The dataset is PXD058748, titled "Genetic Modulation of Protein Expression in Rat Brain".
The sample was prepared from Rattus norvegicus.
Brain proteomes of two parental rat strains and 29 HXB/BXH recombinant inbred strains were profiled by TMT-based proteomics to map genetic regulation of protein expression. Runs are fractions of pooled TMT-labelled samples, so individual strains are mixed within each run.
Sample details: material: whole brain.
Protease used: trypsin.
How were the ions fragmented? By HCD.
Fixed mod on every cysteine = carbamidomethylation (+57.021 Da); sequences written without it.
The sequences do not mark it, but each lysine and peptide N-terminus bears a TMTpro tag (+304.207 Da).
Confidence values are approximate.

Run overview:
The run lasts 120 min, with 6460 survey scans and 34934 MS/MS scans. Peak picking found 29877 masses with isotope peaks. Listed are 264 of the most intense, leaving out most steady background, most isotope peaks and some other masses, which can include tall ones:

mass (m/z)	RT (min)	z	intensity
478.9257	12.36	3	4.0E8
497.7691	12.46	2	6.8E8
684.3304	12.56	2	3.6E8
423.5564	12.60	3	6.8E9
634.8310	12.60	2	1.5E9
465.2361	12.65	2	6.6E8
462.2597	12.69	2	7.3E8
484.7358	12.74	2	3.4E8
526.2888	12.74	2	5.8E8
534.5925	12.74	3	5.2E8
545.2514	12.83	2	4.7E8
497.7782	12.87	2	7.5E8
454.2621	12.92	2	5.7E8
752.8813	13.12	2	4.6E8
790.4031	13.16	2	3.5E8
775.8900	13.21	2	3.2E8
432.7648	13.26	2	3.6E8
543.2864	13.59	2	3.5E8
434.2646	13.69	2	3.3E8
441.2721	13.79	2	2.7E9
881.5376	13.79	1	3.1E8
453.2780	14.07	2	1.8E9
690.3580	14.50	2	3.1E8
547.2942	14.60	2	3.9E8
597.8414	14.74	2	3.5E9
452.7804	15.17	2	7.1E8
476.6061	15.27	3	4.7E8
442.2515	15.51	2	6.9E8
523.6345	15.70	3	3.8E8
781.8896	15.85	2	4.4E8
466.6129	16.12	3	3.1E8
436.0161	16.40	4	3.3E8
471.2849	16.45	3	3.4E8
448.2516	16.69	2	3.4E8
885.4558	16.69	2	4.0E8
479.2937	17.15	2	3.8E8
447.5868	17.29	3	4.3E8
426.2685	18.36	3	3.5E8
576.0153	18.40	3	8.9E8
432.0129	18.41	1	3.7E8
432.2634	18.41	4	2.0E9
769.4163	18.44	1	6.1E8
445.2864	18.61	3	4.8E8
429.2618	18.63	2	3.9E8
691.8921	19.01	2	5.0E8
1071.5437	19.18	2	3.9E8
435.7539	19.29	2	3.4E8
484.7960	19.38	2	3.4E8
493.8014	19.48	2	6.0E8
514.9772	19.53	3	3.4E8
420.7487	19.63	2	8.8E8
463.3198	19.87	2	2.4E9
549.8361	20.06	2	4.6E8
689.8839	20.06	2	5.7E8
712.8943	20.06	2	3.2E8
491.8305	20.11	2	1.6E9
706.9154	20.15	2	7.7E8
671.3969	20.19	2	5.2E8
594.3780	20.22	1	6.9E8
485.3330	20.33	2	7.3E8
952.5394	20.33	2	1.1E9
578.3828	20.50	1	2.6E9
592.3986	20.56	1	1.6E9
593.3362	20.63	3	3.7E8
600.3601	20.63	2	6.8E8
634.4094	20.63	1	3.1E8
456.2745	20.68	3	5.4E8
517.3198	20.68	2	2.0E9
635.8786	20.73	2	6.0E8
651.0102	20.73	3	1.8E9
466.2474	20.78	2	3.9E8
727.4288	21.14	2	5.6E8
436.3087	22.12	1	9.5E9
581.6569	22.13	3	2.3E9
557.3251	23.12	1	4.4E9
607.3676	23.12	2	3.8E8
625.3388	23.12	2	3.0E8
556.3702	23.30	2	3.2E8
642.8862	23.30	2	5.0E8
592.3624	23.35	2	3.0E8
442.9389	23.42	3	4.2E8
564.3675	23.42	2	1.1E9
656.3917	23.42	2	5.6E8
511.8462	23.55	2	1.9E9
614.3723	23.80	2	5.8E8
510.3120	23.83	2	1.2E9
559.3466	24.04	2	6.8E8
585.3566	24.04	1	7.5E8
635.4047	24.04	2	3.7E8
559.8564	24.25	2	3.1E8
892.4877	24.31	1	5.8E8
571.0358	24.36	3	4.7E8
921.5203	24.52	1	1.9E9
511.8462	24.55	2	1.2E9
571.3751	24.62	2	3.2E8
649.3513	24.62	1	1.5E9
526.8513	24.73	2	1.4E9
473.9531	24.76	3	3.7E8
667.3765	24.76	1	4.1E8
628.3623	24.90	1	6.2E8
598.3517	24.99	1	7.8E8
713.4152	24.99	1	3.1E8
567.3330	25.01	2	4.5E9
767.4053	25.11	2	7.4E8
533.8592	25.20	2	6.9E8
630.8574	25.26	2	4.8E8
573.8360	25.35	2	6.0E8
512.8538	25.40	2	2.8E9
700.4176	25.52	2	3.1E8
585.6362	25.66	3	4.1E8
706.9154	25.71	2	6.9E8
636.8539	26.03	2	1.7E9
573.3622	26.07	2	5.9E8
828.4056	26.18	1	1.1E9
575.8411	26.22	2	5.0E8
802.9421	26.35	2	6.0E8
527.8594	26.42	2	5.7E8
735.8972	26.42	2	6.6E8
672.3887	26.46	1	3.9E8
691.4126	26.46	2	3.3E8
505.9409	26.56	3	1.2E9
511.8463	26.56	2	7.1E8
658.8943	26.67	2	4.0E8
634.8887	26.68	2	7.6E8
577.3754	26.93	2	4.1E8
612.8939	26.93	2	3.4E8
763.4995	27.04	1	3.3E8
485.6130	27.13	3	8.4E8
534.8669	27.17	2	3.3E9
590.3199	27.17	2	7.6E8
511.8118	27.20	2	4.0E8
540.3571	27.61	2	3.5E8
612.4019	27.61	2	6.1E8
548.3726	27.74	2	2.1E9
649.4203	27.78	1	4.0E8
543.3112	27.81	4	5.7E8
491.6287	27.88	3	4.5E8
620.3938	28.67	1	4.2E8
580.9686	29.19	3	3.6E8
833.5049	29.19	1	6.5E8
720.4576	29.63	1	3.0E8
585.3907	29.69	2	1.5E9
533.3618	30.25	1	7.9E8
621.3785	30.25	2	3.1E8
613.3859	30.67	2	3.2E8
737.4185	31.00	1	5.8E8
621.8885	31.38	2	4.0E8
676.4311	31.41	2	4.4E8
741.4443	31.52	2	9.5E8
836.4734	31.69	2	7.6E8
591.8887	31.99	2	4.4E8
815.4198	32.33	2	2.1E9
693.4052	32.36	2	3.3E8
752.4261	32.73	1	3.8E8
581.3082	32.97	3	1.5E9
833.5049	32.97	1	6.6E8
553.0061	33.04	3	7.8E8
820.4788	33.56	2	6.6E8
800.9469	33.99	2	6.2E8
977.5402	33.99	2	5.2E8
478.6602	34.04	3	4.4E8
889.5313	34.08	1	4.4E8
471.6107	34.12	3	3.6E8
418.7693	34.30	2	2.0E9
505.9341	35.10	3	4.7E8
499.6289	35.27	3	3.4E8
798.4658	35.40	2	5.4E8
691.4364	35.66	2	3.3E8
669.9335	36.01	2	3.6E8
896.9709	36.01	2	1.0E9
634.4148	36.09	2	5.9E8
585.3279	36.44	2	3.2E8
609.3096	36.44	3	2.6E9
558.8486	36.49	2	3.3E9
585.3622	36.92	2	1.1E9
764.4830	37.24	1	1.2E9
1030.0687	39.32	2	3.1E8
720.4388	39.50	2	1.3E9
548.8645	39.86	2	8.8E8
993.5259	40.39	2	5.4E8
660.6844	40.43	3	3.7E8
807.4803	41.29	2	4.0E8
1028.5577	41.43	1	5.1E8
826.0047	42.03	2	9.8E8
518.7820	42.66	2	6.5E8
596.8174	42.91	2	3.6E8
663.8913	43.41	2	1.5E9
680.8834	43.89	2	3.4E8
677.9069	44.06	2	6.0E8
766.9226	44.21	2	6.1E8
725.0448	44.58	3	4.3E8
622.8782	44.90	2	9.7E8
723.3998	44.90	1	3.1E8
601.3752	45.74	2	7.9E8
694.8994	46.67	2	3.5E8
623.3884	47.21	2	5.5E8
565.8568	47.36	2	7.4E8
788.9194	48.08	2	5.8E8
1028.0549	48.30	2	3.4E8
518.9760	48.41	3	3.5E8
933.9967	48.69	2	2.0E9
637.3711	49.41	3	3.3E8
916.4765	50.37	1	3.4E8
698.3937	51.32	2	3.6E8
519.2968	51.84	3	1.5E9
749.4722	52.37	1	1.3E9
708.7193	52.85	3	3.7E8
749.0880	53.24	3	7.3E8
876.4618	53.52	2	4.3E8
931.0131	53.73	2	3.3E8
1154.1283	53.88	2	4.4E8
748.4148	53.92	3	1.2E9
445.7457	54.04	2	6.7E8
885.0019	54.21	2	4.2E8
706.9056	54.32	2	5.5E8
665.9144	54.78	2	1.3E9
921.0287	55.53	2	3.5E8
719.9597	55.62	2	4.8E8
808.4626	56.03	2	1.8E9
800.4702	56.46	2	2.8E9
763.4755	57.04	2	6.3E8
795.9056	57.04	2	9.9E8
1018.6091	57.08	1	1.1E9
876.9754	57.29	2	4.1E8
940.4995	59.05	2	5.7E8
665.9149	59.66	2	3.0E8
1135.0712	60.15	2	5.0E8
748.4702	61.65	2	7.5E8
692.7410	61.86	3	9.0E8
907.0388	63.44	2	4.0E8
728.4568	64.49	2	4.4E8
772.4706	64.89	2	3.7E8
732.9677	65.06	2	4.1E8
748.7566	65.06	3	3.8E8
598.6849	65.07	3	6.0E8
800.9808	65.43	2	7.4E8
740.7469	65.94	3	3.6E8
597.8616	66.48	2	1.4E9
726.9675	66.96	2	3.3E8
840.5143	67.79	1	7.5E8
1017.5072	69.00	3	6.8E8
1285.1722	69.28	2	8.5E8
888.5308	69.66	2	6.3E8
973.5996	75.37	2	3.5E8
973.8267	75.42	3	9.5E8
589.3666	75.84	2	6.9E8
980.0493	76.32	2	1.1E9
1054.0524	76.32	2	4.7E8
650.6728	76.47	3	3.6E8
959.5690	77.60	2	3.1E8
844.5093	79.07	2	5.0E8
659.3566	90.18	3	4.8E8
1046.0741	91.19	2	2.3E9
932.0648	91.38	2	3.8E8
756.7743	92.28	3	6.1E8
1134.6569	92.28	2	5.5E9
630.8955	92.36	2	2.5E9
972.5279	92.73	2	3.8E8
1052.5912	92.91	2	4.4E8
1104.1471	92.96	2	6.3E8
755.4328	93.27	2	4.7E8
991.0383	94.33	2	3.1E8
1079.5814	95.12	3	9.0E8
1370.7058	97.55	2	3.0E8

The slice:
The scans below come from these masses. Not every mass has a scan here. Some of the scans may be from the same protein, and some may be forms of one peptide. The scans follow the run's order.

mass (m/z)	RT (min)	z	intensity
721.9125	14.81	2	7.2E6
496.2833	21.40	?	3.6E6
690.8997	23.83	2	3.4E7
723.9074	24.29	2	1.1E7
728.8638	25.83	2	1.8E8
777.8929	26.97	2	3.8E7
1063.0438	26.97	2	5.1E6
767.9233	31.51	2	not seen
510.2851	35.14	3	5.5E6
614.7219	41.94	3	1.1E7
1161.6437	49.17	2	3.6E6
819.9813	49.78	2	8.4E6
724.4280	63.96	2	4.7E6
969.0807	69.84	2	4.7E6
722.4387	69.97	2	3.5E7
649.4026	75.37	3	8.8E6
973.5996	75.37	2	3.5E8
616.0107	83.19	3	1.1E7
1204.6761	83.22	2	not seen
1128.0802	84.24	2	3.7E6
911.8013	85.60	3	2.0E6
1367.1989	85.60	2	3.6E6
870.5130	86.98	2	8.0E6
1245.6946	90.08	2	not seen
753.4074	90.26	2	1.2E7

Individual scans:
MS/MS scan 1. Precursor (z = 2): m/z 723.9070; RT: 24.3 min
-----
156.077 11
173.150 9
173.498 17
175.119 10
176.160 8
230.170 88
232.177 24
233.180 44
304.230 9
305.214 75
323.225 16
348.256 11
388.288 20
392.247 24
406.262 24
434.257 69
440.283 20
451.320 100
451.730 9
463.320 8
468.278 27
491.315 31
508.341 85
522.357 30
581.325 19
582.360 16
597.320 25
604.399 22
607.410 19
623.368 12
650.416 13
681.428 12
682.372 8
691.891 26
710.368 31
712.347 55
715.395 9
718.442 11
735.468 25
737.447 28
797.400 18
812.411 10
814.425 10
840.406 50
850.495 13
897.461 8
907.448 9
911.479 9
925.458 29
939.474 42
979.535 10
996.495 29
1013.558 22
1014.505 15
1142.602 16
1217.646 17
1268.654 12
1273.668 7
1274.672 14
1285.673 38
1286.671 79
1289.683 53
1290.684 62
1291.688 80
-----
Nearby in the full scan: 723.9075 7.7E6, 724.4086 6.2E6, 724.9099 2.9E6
Fragment annotation: y1 +K 451.32, y2 +A 522.36, y3 +Q 650.42, y4 +S 737.45, y6 +FE 1013.56, b1 +E 434.26, b2 +F 581.33, b3 +E 710.37, b4 +S 797.40, b5 +Q 925.46, b6 +A 996.50, b5-H2O 907.45, a1 406.26, a3 682.37, a5 897.46, parent-NH3^2 715.40, whole tag 305.21
Candidates, best first:
1. EFESQAK | very high, 99%
Protein: Heterogeneous nuclear ribonucleoprotein L-like (Hnrnpll, A0ABK0M262)

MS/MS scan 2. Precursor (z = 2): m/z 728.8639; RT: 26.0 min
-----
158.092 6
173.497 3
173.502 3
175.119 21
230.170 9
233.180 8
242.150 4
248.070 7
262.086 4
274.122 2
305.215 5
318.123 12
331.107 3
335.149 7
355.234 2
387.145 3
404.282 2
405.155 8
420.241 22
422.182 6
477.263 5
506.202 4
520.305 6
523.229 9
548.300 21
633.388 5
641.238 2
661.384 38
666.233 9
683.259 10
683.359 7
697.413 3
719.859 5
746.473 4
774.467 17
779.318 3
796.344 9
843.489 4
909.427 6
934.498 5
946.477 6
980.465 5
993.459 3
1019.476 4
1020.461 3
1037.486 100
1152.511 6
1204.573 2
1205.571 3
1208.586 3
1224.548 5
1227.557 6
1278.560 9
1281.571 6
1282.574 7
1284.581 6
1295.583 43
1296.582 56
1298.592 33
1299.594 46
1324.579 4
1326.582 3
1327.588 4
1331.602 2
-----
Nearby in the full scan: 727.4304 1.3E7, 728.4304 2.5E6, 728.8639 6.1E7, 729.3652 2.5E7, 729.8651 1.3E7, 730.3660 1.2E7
Fragment annotation: y1 +R 175.12, y2 +C 335.15, y3 +S 422.18, y4 +T 523.23, y5 +C 683.26, y6 +I 796.34, y7 +L 909.43, y8 +A 980.47, y9 +G 1037.49, b1 +D 420.24, b2 +G 477.26, b3 +A 548.30, b4 +L 661.38, b5 +I 774.47, b6 +C 934.50, y1-NH3 158.09, y2-NH3 318.12, y3-NH3 405.16, y4-NH3 506.20, y5-NH3 666.23, y6-NH3 779.32, y9-H2O 1019.48, y9-NH3 1020.46, a3 520.31, a4 633.39, a5 746.47, parent-H2O^2 719.86, internal GAL 242.15, internal SC 248.07, internal CT 262.09, internal IC 274.12, internal GALI 355.23, whole tag 305.22
Candidates, best first:
1. DGALICTSCR | very high, 99%
Protein: Coronin-1A (Coro1a, Q91ZN1)

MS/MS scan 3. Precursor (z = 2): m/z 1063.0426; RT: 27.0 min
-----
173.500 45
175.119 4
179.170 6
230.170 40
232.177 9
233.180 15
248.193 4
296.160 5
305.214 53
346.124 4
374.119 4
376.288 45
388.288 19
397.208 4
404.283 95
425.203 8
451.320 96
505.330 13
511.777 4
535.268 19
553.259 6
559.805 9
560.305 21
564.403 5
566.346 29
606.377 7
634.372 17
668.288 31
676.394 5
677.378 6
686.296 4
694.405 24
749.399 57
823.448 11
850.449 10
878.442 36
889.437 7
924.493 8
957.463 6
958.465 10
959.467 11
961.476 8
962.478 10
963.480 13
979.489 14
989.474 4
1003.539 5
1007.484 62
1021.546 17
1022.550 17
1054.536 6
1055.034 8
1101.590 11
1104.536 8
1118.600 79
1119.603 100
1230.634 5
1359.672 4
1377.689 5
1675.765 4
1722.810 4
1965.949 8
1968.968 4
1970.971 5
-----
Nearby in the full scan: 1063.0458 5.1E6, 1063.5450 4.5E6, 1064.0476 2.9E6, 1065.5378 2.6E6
Fragment annotation: y1 +K 451.32, y2 +D 566.35, y3 +Q 694.41, y4 +E 823.45, y5 +T 924.49, y6 +P 1021.55, y7 +P 1118.60, y7^2 559.81, b1 +V 404.28, b2 +T 505.33, b3 +E 634.37, b4 +D 749.40, b5 +E 878.44, b6 +E 1007.48, b7 +P 1104.54, y3-H2O 676.39, y3-NH3 677.38, y6-H2O 1003.54, b6-H2O 989.47, a1 376.29, a3 606.38, a5 850.45, a6 979.49, parent-NH3^2 1054.54, internal PPT 296.16, internal TED 346.12, internal EDE 374.12, internal EPPT 425.20, internal PPTEQ 553.26, internal PPTEQD 668.29, whole tag 305.21, y6 M+1 1022.55, parent-NH3^2 M+1 1055.03, y7 M+1 1119.60
Candidates, best first:
1. VTEDEEPPTEQDK | very high, 99%
Protein: Importin N-terminal domain-containing protein (Ipo11, A0ABK0LEZ4)

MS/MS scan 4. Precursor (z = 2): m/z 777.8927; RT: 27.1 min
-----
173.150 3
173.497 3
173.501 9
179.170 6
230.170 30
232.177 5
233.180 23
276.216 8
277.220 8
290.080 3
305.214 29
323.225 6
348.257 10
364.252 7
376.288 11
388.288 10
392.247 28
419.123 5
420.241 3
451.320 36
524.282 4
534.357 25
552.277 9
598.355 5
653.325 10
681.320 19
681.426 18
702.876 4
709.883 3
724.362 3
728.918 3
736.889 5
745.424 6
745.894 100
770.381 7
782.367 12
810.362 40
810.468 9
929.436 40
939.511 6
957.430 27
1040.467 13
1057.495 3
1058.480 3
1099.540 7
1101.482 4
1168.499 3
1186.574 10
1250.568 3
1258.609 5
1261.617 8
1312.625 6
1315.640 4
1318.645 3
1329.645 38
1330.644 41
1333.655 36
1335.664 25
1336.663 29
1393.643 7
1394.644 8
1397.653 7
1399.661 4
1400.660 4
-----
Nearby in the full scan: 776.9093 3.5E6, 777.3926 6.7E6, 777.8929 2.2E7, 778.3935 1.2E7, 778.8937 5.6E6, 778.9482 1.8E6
Fragment annotation: y1 +K 451.32, y2 +M[+15.9949] 598.36, y3 +F 745.42, b1 +S 392.25, b2 +C 552.28, b3 +E 681.32, b4 +E 810.36, b5 +F 957.43, y2-CH4SO 534.36, y3-CH4SO 681.43, y4-CH4SO 810.47, y5-CH4SO 939.51, y6-CH4SO 1099.54, b6-CH4SO 1040.47, a1 364.25, a2 524.28, a3 653.33, a4 782.37, a5 929.44, parent-CH4SO^2 745.89, internal CEE 419.12, whole tag 305.21
Candidates, best first:
1. SCEEFM[+15.9949]K | very high, 99%
Protein: Calbindin (Calb1, P07171)

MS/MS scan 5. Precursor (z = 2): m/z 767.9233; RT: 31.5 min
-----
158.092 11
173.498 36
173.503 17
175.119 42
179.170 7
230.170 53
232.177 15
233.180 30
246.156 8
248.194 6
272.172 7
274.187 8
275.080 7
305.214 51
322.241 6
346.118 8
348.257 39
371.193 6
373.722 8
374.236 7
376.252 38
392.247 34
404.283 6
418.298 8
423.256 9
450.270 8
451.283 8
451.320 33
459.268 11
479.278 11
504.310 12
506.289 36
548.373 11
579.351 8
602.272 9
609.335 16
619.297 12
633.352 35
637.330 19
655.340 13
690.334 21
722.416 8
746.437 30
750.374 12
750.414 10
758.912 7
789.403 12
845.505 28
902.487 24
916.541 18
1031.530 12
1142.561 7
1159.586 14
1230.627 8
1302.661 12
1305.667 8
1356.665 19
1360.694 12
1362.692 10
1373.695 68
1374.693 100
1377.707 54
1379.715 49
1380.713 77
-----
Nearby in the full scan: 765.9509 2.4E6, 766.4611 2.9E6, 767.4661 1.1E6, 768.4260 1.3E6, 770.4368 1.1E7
Fragment annotation: y1 +R 175.12, y2 +V 274.19, y4 +GQ 459.27, y5 +C 619.30, y6 +A 690.33, y7 +V 789.40, y8 +L 902.49, y9 +E 1031.53, y10 +Q 1159.59, b1 +A 376.25, b2 +Q 504.31, b3 +E 633.35, b4 +L 746.44, b5 +V 845.51, b6 +A 916.54, y1-NH3 158.09, y5-NH3 602.27, y10-NH3 1142.56, a1 348.26, parent-H2O^2 758.91, internal CGQ 346.12, internal QEL 371.19, whole tag 305.21
Candidates, best first:
1. AQELVACGQVR | very high, 99%
Protein: Plexin-B3 (Plxnb3, D3ZLH5)

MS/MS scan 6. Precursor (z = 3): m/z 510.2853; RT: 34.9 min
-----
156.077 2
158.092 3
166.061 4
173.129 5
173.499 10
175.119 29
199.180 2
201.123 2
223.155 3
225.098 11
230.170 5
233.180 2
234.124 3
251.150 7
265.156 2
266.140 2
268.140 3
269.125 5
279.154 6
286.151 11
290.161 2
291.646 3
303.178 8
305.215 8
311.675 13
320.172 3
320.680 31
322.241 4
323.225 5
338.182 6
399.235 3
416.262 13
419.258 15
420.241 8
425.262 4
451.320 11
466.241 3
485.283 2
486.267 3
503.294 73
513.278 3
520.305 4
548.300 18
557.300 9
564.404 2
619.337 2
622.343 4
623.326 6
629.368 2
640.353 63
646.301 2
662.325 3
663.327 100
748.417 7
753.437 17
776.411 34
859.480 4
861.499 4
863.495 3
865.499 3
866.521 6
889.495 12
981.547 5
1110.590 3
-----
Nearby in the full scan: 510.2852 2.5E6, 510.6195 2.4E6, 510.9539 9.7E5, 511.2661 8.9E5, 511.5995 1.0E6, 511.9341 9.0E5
Fragment annotation: y1 +R 175.12, y2 +Q 303.18, y3 +I 416.26, y4 +S 503.29, y5 +H 640.35, y5^2 320.68, y6 +L 753.44, y7 +L 866.52, y8 +D 981.55, y9 +E 1110.59, b1 +N 419.26, b2 +E 548.30, b3 +D 663.33, b4 +L 776.41, b5 +L 889.50, b7^2 +HS 557.30, y1-NH3 158.09, y2-NH3 286.15, y3-NH3 399.24, y4-H2O 485.28, y4-NH3 486.27, y5-H2O 622.34, y5-NH3 623.33, y5-H2O^2 311.68, b3-NH3 646.30, a2 520.31, a4 748.42, a5 861.50, internal SI-CO 173.13, internal SI 201.12, internal LH-CO 223.16, internal HS 225.10, internal LH 251.15, internal LHS-H2O 320.17, internal LHS 338.18, internal HSIQ 466.24, whole tag 305.22
Candidates, best first:
1. NEDLLHSIQR | very high, 99%
Protein: Janus kinase and microtubule-interacting protein 1 (Jakmip1, Q3SWS9)

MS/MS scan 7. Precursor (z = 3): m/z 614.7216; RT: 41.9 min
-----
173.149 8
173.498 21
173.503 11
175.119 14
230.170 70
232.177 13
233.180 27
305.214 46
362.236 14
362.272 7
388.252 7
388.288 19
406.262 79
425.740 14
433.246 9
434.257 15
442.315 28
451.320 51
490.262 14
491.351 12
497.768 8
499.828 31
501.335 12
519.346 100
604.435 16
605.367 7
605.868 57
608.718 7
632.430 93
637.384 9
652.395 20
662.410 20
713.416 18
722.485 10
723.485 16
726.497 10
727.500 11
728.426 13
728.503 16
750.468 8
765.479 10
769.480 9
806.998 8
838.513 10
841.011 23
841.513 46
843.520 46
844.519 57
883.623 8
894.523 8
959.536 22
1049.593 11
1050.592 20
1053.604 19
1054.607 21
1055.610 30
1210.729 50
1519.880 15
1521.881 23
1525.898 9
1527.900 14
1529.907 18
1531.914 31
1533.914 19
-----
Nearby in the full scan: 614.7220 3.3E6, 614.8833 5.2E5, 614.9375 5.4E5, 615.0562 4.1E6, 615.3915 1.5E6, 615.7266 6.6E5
Fragment annotation: y1 +K 451.32, y2 +K 883.62, y2^2 442.32, y3^2 +D 499.83, y5 +PD 1210.73, y5^2 605.87, y6^2 +L 662.41, b1 +T 406.26, b2 +L 519.35, b3 +L 632.43, b6 +PDD 959.54, b2-H2O 501.34, a2 491.35, a3 604.44, parent-H2O^3 608.72, whole tag 305.21
Candidates, best first:
1. TLLPDDKK | very high, 99%
Protein: Family with sequence similarity 13, member C (Fam13c, A0ABK0LGU6)

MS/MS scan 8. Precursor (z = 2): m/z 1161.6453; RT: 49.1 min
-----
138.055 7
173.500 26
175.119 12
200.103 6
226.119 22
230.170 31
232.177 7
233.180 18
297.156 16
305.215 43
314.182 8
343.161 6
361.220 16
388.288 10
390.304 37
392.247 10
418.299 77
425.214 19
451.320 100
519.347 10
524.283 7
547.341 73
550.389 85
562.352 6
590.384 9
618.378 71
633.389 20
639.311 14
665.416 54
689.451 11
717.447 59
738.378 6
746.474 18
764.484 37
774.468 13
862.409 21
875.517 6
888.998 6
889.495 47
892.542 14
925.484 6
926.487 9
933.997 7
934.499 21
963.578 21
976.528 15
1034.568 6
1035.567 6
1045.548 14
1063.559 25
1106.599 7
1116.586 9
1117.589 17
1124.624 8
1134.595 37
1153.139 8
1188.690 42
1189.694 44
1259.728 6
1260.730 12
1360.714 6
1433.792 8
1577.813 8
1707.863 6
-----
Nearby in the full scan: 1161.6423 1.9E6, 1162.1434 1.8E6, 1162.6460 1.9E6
Fragment annotation: y1 +K 451.32, y2 +V 550.39, y3 +D 665.42, y4 +V 764.48, y5 +Q 892.54, y6 +A 963.58, y8 +PQ 1188.69, y9 +A 1259.73, y11 +SS 1433.79, b1 +I 418.30, b2 +E 547.34, b3 +A 618.38, b4 +V 717.45, b5 +G 774.47, b6 +D 889.50, b7 +S 976.53, b8 +S 1063.56, b9 +A 1134.60, y4-H2O 746.47, y5-NH3 875.52, b8-H2O 1045.55, b9-H2O 1116.59, a1 390.30, a2 519.35, a3 590.38, a4 689.45, a8 1035.57, a9 1106.60, parent-NH3^2 1153.14, internal QA 200.10, internal PQ 226.12, internal APQ 297.16, internal QVD 343.16, internal PQAQ 425.21, internal PQAQV 524.28, internal PQAQVD 639.31, whole tag 305.22, y8 M+1 1189.69
Candidates, best first:
1. IEAVGDSSAPQAQVDVK | very high, 99%
Protein: RNA polymerase II-associated protein 3 (Rpap3, Q68FQ7)

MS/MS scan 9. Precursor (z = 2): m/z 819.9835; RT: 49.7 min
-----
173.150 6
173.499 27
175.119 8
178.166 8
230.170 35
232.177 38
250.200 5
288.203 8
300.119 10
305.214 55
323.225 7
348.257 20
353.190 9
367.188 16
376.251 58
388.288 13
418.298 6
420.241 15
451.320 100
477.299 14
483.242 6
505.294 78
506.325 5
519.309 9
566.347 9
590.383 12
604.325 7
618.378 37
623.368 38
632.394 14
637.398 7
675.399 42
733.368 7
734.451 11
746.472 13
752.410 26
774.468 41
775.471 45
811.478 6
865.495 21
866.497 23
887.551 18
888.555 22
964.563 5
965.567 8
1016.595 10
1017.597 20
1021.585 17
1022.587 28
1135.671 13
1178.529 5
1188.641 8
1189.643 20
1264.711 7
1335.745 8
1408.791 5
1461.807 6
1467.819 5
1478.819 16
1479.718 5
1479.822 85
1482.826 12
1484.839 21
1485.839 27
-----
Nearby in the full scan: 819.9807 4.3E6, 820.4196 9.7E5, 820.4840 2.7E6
Fragment annotation: y1 +K 451.32, y2 +D 566.35, y3 +G 623.37, y4 +E 752.41, y5 +I 865.50, y6 +V 964.56, y7 +G 1021.59, b1 +A 376.25, b2 +E 505.29, b3 +I 618.38, b4 +G 675.40, b5 +V 774.47, b6 +I 887.55, b7 +E 1016.60, b9 +GD 1188.64, a1 348.26, a2 477.30, a3 590.38, a5 746.47, whole tag 305.21, y5 M+1 866.50
Candidates, best first:
1. AEIGVIEGDK | very high, 99%
Protein: Advillin (Avil, Q9WU06)

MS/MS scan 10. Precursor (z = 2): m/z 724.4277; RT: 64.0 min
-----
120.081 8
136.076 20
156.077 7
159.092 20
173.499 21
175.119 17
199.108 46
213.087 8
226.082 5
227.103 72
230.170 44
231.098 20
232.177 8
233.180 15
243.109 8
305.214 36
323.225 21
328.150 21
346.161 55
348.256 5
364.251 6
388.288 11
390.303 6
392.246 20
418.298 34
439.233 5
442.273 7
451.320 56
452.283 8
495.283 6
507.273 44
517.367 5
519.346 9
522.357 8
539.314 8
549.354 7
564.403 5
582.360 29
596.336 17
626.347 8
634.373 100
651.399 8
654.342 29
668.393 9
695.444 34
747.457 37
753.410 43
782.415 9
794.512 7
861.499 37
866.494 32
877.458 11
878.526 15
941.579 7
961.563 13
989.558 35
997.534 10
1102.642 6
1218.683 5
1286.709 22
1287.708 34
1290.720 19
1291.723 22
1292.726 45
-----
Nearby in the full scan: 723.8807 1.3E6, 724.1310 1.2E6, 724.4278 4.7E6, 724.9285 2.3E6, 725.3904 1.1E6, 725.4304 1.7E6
Fragment annotation: y1 +K 451.32, y2 +M 582.36, y3 +L 695.44, y4 +V 794.51, y5 +F 941.58, b1 +S 392.25, b2 +D 507.27, b3 +F 654.34, b4 +V 753.41, b5 +L 866.49, b6 +M 997.53, a1 364.25, a3 626.35, Imm-F 120.08, whole tag 305.21
Candidates, best first:
1. SDFVLMK | very high, 99%
Protein: Sortilin-related VPS10 domain containing receptor 2 (Sorcs2, D3ZW09)

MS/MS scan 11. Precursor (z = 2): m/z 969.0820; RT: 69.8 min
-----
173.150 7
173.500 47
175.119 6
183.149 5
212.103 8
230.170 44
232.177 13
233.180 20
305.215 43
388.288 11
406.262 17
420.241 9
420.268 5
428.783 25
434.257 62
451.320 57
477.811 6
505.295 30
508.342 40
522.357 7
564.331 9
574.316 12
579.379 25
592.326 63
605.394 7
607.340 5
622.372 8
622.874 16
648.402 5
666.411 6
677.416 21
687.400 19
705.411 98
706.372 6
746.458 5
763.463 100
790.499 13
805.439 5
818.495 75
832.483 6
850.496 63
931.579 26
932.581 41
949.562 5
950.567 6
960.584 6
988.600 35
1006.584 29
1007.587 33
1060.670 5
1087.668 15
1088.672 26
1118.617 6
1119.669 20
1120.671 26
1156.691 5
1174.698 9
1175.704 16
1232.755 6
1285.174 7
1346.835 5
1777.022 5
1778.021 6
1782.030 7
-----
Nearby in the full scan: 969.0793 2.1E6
Fragment annotation: y1 +K 451.32, y2 +G 508.34, y3 +A 579.38, y4 +S 666.41, y5 +P 763.46, y6 +S 850.50, y7 +V 949.56, y8 +G 1006.58, y9 +L 1119.67, y10 +I 1232.76, b1 +E 434.26, b2 +A 505.30, b3 +S 592.33, b4 +L 705.41, b5 +I 818.50, b6 +L 931.58, b7 +G 988.60, b8 +V 1087.67, b9 +S 1174.70, y4-H2O 648.40, y6-H2O 832.48, b3-H2O 574.32, b4-H2O 687.40, b9-H2O 1156.69, a1 406.26, a3 564.33, a4 677.42, a5 790.50, whole tag 305.22, y7 M+1 950.57, y8 M+1 1007.59, y9 M+1 1120.67
Candidates, best first:
1. EASLILGVSPSAGK | very high, 99%
Protein: DnaJ heat shock protein family (Hsp40) member C15 (Dnajc15, A0A8I6ASF9)

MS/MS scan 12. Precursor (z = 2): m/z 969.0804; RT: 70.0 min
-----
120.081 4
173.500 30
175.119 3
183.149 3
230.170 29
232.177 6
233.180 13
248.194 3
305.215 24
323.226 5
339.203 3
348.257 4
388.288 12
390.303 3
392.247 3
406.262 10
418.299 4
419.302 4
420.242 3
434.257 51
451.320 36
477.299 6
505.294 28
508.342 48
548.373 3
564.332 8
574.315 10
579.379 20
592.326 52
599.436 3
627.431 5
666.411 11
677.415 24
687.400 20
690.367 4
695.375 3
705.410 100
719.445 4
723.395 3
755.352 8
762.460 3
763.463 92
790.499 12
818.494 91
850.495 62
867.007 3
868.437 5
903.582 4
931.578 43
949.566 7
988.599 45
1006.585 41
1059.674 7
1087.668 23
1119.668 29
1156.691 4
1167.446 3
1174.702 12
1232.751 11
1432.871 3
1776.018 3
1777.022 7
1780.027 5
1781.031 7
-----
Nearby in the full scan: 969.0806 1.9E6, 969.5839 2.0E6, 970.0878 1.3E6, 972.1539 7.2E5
The same precursor as scan 11 and at about the same time. Shared peaks include scan 11's y3, y4, y5, y6, y7, y8, y9 and y10.
Fragment annotation: y1 +K 451.32, y2 +G 508.34, y3 +A 579.38, y4 +S 666.41, y5 +P 763.46, y6 +S 850.50, y7 +V 949.57, y8 +G 1006.59, y9 +L 1119.67, y10 +I 1232.75, y12 +SL 1432.87, b1 +E 434.26, b2 +A 505.29, b3 +S 592.33, b4 +L 705.41, b5 +I 818.49, b6 +L 931.58, b7 +G 988.60, b8 +V 1087.67, b9 +S 1174.70, b3-H2O 574.32, b4-H2O 687.40, b9-H2O 1156.69, a1 406.26, a2 477.30, a3 564.33, a4 677.42, a5 790.50, a6 903.58, a8 1059.67, whole tag 305.22
Candidates, best first:
1. EASLILGVSPSAGK | very high, 99%
Protein: DnaJ heat shock protein family (Hsp40) member C15 (Dnajc15, A0A8I6ASF9)

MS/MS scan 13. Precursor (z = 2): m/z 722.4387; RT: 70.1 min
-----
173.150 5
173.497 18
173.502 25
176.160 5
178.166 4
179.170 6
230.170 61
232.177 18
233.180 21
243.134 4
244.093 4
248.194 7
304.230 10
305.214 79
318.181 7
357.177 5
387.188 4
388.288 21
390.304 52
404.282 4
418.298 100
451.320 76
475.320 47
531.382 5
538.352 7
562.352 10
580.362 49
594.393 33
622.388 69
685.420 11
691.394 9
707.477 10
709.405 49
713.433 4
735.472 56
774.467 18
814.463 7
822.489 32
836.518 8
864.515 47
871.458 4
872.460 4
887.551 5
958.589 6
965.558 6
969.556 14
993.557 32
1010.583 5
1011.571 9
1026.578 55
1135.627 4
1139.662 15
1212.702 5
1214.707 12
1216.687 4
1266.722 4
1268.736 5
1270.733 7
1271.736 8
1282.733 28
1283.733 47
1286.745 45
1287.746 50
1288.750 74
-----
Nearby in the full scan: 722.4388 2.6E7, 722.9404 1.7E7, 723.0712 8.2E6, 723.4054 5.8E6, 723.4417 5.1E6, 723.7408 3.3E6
Fragment annotation: y1 +K 451.32, y2 +E 580.36, y3 +E 709.41, y4 +L 822.49, y5 +F 969.56, y6 +G 1026.58, b1 +L 418.30, b2 +G 475.32, b3 +F 622.39, b4 +L 735.47, b5 +E 864.52, b6 +E 993.56, y2-H2O 562.35, y3-H2O 691.39, a1 390.30, a3 594.39, a4 707.48, a5 836.52, a6 965.56, parent-H2O^2 713.43, internal LE 243.13, internal GFL 318.18, whole tag 305.21
Candidates, best first:
1. LGFLEEK | very high, 99%
Protein: A-type potassium channel modulatory protein DPP6 (Dpp6, P46101)
Likely also present: ILQDIASGNHEFSK/3 at m/z 723.07, with b2 531.38, y2 538.35, y3 685.42, b4 774.47, y4 814.46, b5 887.55, b6 958.59, b9 1216.69

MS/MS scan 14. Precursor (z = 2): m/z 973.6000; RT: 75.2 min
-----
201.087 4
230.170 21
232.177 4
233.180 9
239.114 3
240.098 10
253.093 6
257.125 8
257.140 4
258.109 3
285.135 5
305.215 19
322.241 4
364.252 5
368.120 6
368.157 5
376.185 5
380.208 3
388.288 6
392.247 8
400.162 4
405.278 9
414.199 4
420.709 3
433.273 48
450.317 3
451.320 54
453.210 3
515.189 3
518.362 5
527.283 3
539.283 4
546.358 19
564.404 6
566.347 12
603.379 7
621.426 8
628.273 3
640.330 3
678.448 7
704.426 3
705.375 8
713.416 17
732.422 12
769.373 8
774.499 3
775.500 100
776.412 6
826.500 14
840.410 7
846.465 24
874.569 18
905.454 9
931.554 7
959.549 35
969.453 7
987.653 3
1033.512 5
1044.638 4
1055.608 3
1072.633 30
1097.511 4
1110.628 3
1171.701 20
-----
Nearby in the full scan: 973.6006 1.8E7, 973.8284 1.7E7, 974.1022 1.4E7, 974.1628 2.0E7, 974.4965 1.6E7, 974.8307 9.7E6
Fragment annotation: y1 +K 451.32, y2 +I 564.40, y3 +G 621.43, y4 +G 678.45, y5 +P 775.50, y6 +V 874.57, y7 +I 987.65, b1 +Q 433.27, b2 +I 546.36, b3 +G 603.38, b4 +E 732.42, b5 +N 846.47, b6 +L 959.55, b7 +I 1072.63, b8 +V 1171.70, b7-NH3 1055.61, a1 405.28, a2 518.36, a4 704.43, a6 931.55, a7 1044.64, internal IGEN 414.20, whole tag 305.22
Candidates, best first:
1. QIGENLIVPGGIK | very high, 99%
Protein: Dihydropyrimidinase-related protein 4 (Dpysl4, Q62951)

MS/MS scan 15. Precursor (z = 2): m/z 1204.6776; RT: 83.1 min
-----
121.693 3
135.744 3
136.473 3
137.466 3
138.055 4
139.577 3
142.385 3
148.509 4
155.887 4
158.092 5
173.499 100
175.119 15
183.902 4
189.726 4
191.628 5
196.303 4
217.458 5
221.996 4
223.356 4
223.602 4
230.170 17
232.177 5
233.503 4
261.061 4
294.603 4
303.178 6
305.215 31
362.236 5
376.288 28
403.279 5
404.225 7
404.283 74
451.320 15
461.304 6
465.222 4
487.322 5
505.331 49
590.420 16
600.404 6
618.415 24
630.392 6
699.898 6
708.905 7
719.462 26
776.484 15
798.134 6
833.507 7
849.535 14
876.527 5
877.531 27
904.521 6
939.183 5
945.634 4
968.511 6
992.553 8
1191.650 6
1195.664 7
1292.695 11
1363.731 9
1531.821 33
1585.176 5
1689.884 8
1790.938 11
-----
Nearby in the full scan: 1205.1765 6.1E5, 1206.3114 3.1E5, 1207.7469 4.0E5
Fragment annotation: y1 +R 175.12, y2 +Q 303.18, y3 +T 404.23, y5 +LI 630.39, y8 +AQY 992.55, y10 +QA 1191.65, y11 +T 1292.70, y12 +A 1363.73, y14 +PA 1531.82, y16 +GT 1689.88, y17 +T 1790.94, b1 +V 404.28, b2 +T 505.33, b3 +I 618.42, b4 +T 719.46, b5 +G 776.48, b6 +T 877.53, y1-NH3 158.09, b2-H2O 487.32, b3-H2O 600.40, a1 376.29, a3 590.42, a6 849.54, parent-H2O^2 1195.66, whole tag 305.22
Candidates, best first:
1. VTITGTPAATQAAQYLITQR | very high, 99%
Protein: RNA-binding protein Nova-1 (Nova1, Q80WA4)

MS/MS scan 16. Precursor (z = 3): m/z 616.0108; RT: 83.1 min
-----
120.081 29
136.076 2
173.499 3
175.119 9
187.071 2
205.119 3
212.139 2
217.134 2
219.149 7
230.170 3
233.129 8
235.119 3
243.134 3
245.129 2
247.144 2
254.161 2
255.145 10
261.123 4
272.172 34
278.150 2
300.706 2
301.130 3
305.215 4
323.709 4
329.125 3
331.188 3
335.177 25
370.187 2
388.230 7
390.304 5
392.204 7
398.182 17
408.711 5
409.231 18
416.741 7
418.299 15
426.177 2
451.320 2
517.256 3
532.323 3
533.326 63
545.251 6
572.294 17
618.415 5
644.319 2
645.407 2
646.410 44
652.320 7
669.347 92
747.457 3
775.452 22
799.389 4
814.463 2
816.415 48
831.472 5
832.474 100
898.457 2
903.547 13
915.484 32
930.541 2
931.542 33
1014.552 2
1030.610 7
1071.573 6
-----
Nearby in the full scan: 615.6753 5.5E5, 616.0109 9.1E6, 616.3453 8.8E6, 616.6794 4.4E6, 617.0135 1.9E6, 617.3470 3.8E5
Fragment annotation: y1 +R 175.12, y2 +P 272.17, y3 +H 409.23, y3^2 205.12, y4 +Y 572.29, y5 +P 669.35, y5^2 335.18, y6 +F 816.42, y6^2 408.71, y7 +V 915.48, y8 +V 1014.55, y9 +G 1071.57, b1 +L 418.30, b2 +D 533.33, b3 +L 646.41, b4 +E 775.45, b5 +G 832.47, b6 +V 931.54, b7 +V 1030.61, y2-H2O 254.16, y2-NH3 255.15, y3-NH3 392.20, y5-NH3 652.32, y6-NH3 799.39, y7-NH3 898.46, b5-H2O 814.46, a1 390.30, a3 618.42, a4 747.46, a6 903.55, internal EG 187.07, internal FP-CO 217.13, internal VF-CO 219.15, internal PY-CO 233.13, internal HP 235.12, internal LE 243.13, internal FP 245.13, internal VF 247.14, internal PY 261.12, internal YH 301.13, internal PYH 398.18, internal FPYH 545.25, Imm-F 120.08, Imm-Y 136.08, whole tag 305.22
Candidates, best first:
1. LDLEGVVFPYHPR | very high, 99%
Protein: Hyaluronan and proteoglycan link protein 4 (Hapln4, A0ABK0LGA2)

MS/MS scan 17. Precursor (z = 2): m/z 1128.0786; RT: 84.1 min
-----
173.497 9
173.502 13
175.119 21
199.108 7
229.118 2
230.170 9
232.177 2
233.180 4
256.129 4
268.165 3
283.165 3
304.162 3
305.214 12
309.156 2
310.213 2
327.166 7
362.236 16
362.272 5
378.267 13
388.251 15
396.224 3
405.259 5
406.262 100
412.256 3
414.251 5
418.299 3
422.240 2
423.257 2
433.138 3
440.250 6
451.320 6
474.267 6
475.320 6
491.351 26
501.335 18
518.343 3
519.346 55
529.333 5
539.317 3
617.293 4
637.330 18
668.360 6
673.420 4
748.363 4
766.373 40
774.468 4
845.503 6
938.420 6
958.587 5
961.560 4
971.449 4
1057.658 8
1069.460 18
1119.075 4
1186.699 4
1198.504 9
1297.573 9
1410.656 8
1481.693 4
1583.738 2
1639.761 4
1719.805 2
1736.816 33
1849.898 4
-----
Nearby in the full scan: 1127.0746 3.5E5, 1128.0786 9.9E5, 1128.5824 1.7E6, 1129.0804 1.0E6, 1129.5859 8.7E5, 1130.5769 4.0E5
Fragment annotation: y1 +R 175.12, y2 +E 304.16, y4 +AV 474.27, y5 +Y 637.33, y6 +E 766.37, y8 +GD 938.42, y9 +M 1069.46, y10 +E 1198.50, y11 +V 1297.57, y12 +L 1410.66, y13 +A 1481.69, y15 +GT 1639.76, y16 +P 1736.82, y17 +I 1849.90, b1 +T 406.26, b2 +I 519.35, b4 +PG 673.42, b5 +T 774.47, b6 +A 845.50, b7 +L 958.59, b8 +V 1057.66, b9 +E 1186.70, y6-H2O 748.36, b2-H2O 501.34, a1 378.27, a2 491.35, parent-H2O^2 1119.08, internal VE 229.12, internal PGT 256.13, internal IPG 268.17, internal PGTA 327.17, internal EMGD 433.14, internal PGTAL 440.25, internal PGTALV 539.32, whole tag 305.21
Candidates, best first:
1. TIPGTALVEMGDEYAVER | very high, 99%
Protein: Heterogeneous nuclear ribonucleoprotein L-like (Hnrnpll, A0ABK0M262)

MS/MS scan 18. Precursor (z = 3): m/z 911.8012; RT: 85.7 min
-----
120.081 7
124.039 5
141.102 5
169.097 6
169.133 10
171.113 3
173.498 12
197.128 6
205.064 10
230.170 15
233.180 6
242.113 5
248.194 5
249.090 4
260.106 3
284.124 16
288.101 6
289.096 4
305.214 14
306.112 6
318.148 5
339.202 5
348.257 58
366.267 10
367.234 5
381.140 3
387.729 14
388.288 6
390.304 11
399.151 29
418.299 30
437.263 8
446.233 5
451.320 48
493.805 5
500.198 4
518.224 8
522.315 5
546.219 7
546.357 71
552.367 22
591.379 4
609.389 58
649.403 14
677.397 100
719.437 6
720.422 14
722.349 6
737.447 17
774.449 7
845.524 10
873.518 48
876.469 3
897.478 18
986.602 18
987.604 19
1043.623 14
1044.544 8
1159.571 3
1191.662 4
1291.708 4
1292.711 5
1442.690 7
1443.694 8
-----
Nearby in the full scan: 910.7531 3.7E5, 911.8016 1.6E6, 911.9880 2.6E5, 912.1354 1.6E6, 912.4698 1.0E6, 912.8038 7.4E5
Fragment annotation: y1 +K 451.32, y2 +T 552.37, y3 +G 609.39, y4 +Q 737.45, y5 +C 897.48, y6 +F 1044.54, y7 +D 1159.57, y10 +PAD 1442.69, b1 +L 418.30, b2 +Q 546.36, b3 +M 677.40, b4 +P 774.45, b5 +V 873.52, b6 +L 986.60, b7 +G 1043.62, b9 +M[+15.9949]T 1291.71, y3-H2O 591.38, y4-H2O 719.44, y4-NH3 720.42, a1 390.30, a3 649.40, a5 845.52, internal PA-CO 141.10, internal PA 169.10, internal PV-CO 169.13, internal LG 171.11, internal PV 197.13, internal GM[+15.9949] 205.06, internal M[+15.9949]T 249.09, internal QM 260.11, internal PAD 284.12, internal GM[+15.9949]T-H2O 288.10, internal CQ 289.10, internal GM[+15.9949]T 306.11, internal LGM[+15.9949] 318.15, internal PVLG 367.23, internal PADD 399.15, internal PADDF 546.22, Imm-F 120.08, whole tag 305.21, b6 M+1 987.60, b9 M+1 1292.71, y10 M+1 1443.69
Candidates, best first:
1. LQMPVLGM[+15.9949]TPADDFCQGTK | very high, 99%
Protein: Dihydropyrimidinase-related protein 4 (Dpysl4, Q62951)

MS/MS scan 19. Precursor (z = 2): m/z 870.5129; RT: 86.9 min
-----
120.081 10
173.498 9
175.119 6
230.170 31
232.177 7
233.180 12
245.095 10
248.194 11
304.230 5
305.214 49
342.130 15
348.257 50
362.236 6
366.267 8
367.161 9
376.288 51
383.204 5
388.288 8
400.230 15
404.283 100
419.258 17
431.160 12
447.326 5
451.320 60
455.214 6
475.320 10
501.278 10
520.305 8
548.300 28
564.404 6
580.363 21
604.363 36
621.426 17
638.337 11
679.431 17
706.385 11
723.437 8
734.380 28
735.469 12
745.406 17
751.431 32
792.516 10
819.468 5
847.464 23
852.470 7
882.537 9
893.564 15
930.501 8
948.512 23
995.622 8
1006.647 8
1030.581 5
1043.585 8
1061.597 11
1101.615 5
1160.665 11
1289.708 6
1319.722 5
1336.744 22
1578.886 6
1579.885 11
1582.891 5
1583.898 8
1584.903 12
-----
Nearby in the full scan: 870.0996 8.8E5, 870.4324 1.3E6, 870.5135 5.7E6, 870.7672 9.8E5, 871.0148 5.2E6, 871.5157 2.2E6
Fragment annotation: y1 +K 451.32, y2 +L 564.40, y3 +G 621.43, y4 +N 735.47, y5 +F 882.54, y6 +L 995.62, y9 +PED 1336.74, b1 +V 404.28, b4 +PED 745.41, b9 1289.71, y9-NH3 1319.72, a1 376.29, internal PED 342.13, internal PEDL 455.21, Imm-F 120.08, whole tag 305.21
Candidates, best first:
1. VPEDLFNGLK | very high, 99%
Protein: Tetratricopeptide repeat domain 1 (Ttc1, A0ABK0LFF9)

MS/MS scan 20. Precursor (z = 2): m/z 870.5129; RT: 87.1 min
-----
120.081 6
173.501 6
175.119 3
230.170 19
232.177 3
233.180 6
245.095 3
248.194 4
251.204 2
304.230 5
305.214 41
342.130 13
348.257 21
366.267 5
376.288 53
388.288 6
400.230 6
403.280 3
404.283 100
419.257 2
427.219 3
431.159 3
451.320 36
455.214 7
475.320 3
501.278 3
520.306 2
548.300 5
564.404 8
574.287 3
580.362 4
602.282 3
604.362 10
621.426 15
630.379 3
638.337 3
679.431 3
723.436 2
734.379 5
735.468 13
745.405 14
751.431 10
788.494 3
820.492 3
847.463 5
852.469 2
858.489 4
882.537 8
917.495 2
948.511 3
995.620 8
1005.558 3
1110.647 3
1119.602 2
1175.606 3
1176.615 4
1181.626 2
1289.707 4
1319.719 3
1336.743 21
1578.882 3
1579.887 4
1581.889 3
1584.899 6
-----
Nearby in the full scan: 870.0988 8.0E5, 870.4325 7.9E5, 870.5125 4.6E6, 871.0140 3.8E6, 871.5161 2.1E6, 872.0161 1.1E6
Same precursor as scan 19 and at about the same time. The peaks in common include that scan's b9, y1, y2, y3, y4, y5, y6 and y9.
Fragment annotation: y1 +K 451.32, y2 +L 564.40, y3 +G 621.43, y4 +N 735.47, y5 +F 882.54, y6 +L 995.62, y7 +D 1110.65, y9 +PE 1336.74, b1 +V 404.28, b3 +PE 630.38, b4 +D 745.41, b5 +L 858.49, b6 +F 1005.56, b7 +N 1119.60, b8 +G 1176.62, b9 +L 1289.71, y9-NH3 1319.72, a1 376.29, internal PED 342.13, internal PEDL 455.21, internal PEDLF 602.28, Imm-F 120.08, whole tag 305.21
Candidates, best first:
1. VPEDLFNGLK | very high, 99%
Protein: Tetratricopeptide repeat domain 1 (Ttc1, A0ABK0LFF9)

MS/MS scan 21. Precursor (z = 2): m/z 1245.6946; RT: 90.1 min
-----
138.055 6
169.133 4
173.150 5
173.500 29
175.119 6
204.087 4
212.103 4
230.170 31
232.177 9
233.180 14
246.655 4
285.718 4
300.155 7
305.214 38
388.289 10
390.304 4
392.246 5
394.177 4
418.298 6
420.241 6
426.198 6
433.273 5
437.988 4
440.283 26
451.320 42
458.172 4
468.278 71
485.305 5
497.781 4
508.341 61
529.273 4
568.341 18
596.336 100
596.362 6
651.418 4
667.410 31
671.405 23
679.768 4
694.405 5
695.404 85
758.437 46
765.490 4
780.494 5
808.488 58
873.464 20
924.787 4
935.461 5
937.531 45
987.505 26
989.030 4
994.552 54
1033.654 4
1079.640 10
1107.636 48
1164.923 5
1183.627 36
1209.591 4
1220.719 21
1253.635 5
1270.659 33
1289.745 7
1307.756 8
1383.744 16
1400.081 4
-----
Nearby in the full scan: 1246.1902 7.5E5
Fragment annotation: y1 +K 451.32, y2 +G 508.34, y3 +Y 671.41, y4 +S 758.44, y5 +D 873.46, y6 +N 987.51, y8 +PV 1183.63, y9 +S 1270.66, y10 +I 1383.74, b1 +Y 468.28, b2 +Q 596.34, b3 +V 695.40, b4 +I 808.49, b5 +E 937.53, b6 +G 994.55, b7 +I 1107.64, b8 +I 1220.72, b9 +S 1307.76, y9-NH3 1253.64, b9-H2O 1289.75, a1 440.28, a2 568.34, a3 667.41, a4 780.49, a7 1079.64, internal IEG 300.16, internal PVND 426.20, whole tag 305.21
Candidates, best first:
1. YQVIEGIISPVNDSYGK | very high, 99%
Protein: Nicotinamide-nucleotide adenylyltransferase (Nmnat3, F7F588)

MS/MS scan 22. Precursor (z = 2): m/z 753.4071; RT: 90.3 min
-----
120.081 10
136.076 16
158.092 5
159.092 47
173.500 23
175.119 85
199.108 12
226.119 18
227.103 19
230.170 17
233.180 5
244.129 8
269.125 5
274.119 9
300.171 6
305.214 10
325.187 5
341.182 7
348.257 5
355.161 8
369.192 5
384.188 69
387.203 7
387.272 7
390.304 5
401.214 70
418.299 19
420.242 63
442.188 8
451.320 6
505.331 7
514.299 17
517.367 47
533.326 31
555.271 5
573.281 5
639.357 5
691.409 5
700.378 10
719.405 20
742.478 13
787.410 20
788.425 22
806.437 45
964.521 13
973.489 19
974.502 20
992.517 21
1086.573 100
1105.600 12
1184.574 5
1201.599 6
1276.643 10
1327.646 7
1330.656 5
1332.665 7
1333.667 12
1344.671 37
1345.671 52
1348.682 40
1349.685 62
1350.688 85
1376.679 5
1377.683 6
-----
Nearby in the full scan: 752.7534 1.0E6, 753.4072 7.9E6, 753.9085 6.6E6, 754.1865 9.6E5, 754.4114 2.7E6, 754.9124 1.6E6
Fragment annotation: y1 +R 175.12, y3 +PE 401.21, y4 +I 514.30, y5 +W 700.38, y6 +S 787.41, y7 +W 973.49, y8 +I 1086.57, b1 +D 420.24, b2 +I 533.33, b3 +W 719.41, b4 +S 806.44, b5 +W 992.52, b6 +I 1105.60, y1-NH3 158.09, y3-NH3 384.19, b4-H2O 788.43, b5-H2O 974.50, a2 505.33, a3 691.41, a5 964.52, internal PE-CO 199.11, internal PE 227.10, internal WS 274.12, internal IW 300.17, internal IWS-H2O 369.19, internal IWS 387.20, internal IWSW 573.28, Imm-W 159.09, whole tag 305.21
Candidates, best first:
1. DIWSWIPER | very high, 99%
Protein: TBC1 domain family member 24 (Tbc1d24, A0A0G2K5B0)

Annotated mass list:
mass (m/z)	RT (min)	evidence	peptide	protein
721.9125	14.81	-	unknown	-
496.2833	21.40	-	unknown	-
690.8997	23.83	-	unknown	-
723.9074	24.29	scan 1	EFESQAK	Hnrnpll
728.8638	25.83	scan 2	DGALICTSCR	Coro1a
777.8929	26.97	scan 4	SCEEFM[+15.9949]K	Calb1
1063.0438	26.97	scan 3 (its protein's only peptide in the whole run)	VTEDEEPPTEQDK	Ipo11 (rests on one peptide)
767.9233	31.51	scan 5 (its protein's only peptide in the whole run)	AQELVACGQVR	Plxnb3 (rests on one peptide)
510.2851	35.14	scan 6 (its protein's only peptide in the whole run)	NEDLLHSIQR	Jakmip1 (rests on one peptide)
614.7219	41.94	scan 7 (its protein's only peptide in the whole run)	TLLPDDKK	Fam13c (rests on one peptide)
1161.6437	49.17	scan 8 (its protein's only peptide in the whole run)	IEAVGDSSAPQAQVDVK	Rpap3 (rests on one peptide)
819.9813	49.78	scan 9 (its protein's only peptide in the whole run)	AEIGVIEGDK	Avil (rests on one peptide)
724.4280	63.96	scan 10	SDFVLMK	Sorcs2
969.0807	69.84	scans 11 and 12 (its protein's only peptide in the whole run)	EASLILGVSPSAGK	Dnajc15 (rests on one peptide)
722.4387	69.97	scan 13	LGFLEEK	Dpp6
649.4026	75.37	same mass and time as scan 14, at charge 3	QIGENLIVPGGIK	Dpysl4
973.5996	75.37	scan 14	QIGENLIVPGGIK	Dpysl4
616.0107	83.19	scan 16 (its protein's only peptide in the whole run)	LDLEGVVFPYHPR	Hapln4 (rests on one peptide)
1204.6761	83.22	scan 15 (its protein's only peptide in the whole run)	VTITGTPAATQAAQYLITQR	Nova1 (rests on one peptide)
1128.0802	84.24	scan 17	TIPGTALVEMGDEYAVER	Hnrnpll
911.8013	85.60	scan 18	LQMPVLGM[+15.9949]TPADDFCQGTK	Dpysl4
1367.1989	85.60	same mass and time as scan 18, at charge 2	LQMPVLGM[+15.9949]TPADDFCQGTK	Dpysl4
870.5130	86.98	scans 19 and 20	VPEDLFNGLK	Ttc1
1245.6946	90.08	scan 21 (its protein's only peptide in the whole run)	YQVIEGIISPVNDSYGK	Nmnat3 (rests on one peptide)
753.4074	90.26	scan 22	DIWSWIPER	Tbc1d24

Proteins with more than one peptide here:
- Scans 1 and 17: 2 peptides of Heterogeneous nuclear ribonucleoprotein L-like (Hnrnpll, A0ABK0M262). These scans cover residues 18-24 and 419-436 of its 591 residues.
- Scans 14 and 18: 2 peptides of Dihydropyrimidinase-related protein 4 (Dpysl4, Q62951). These scans cover residues 36-48 and 68-86 of its 564 residues.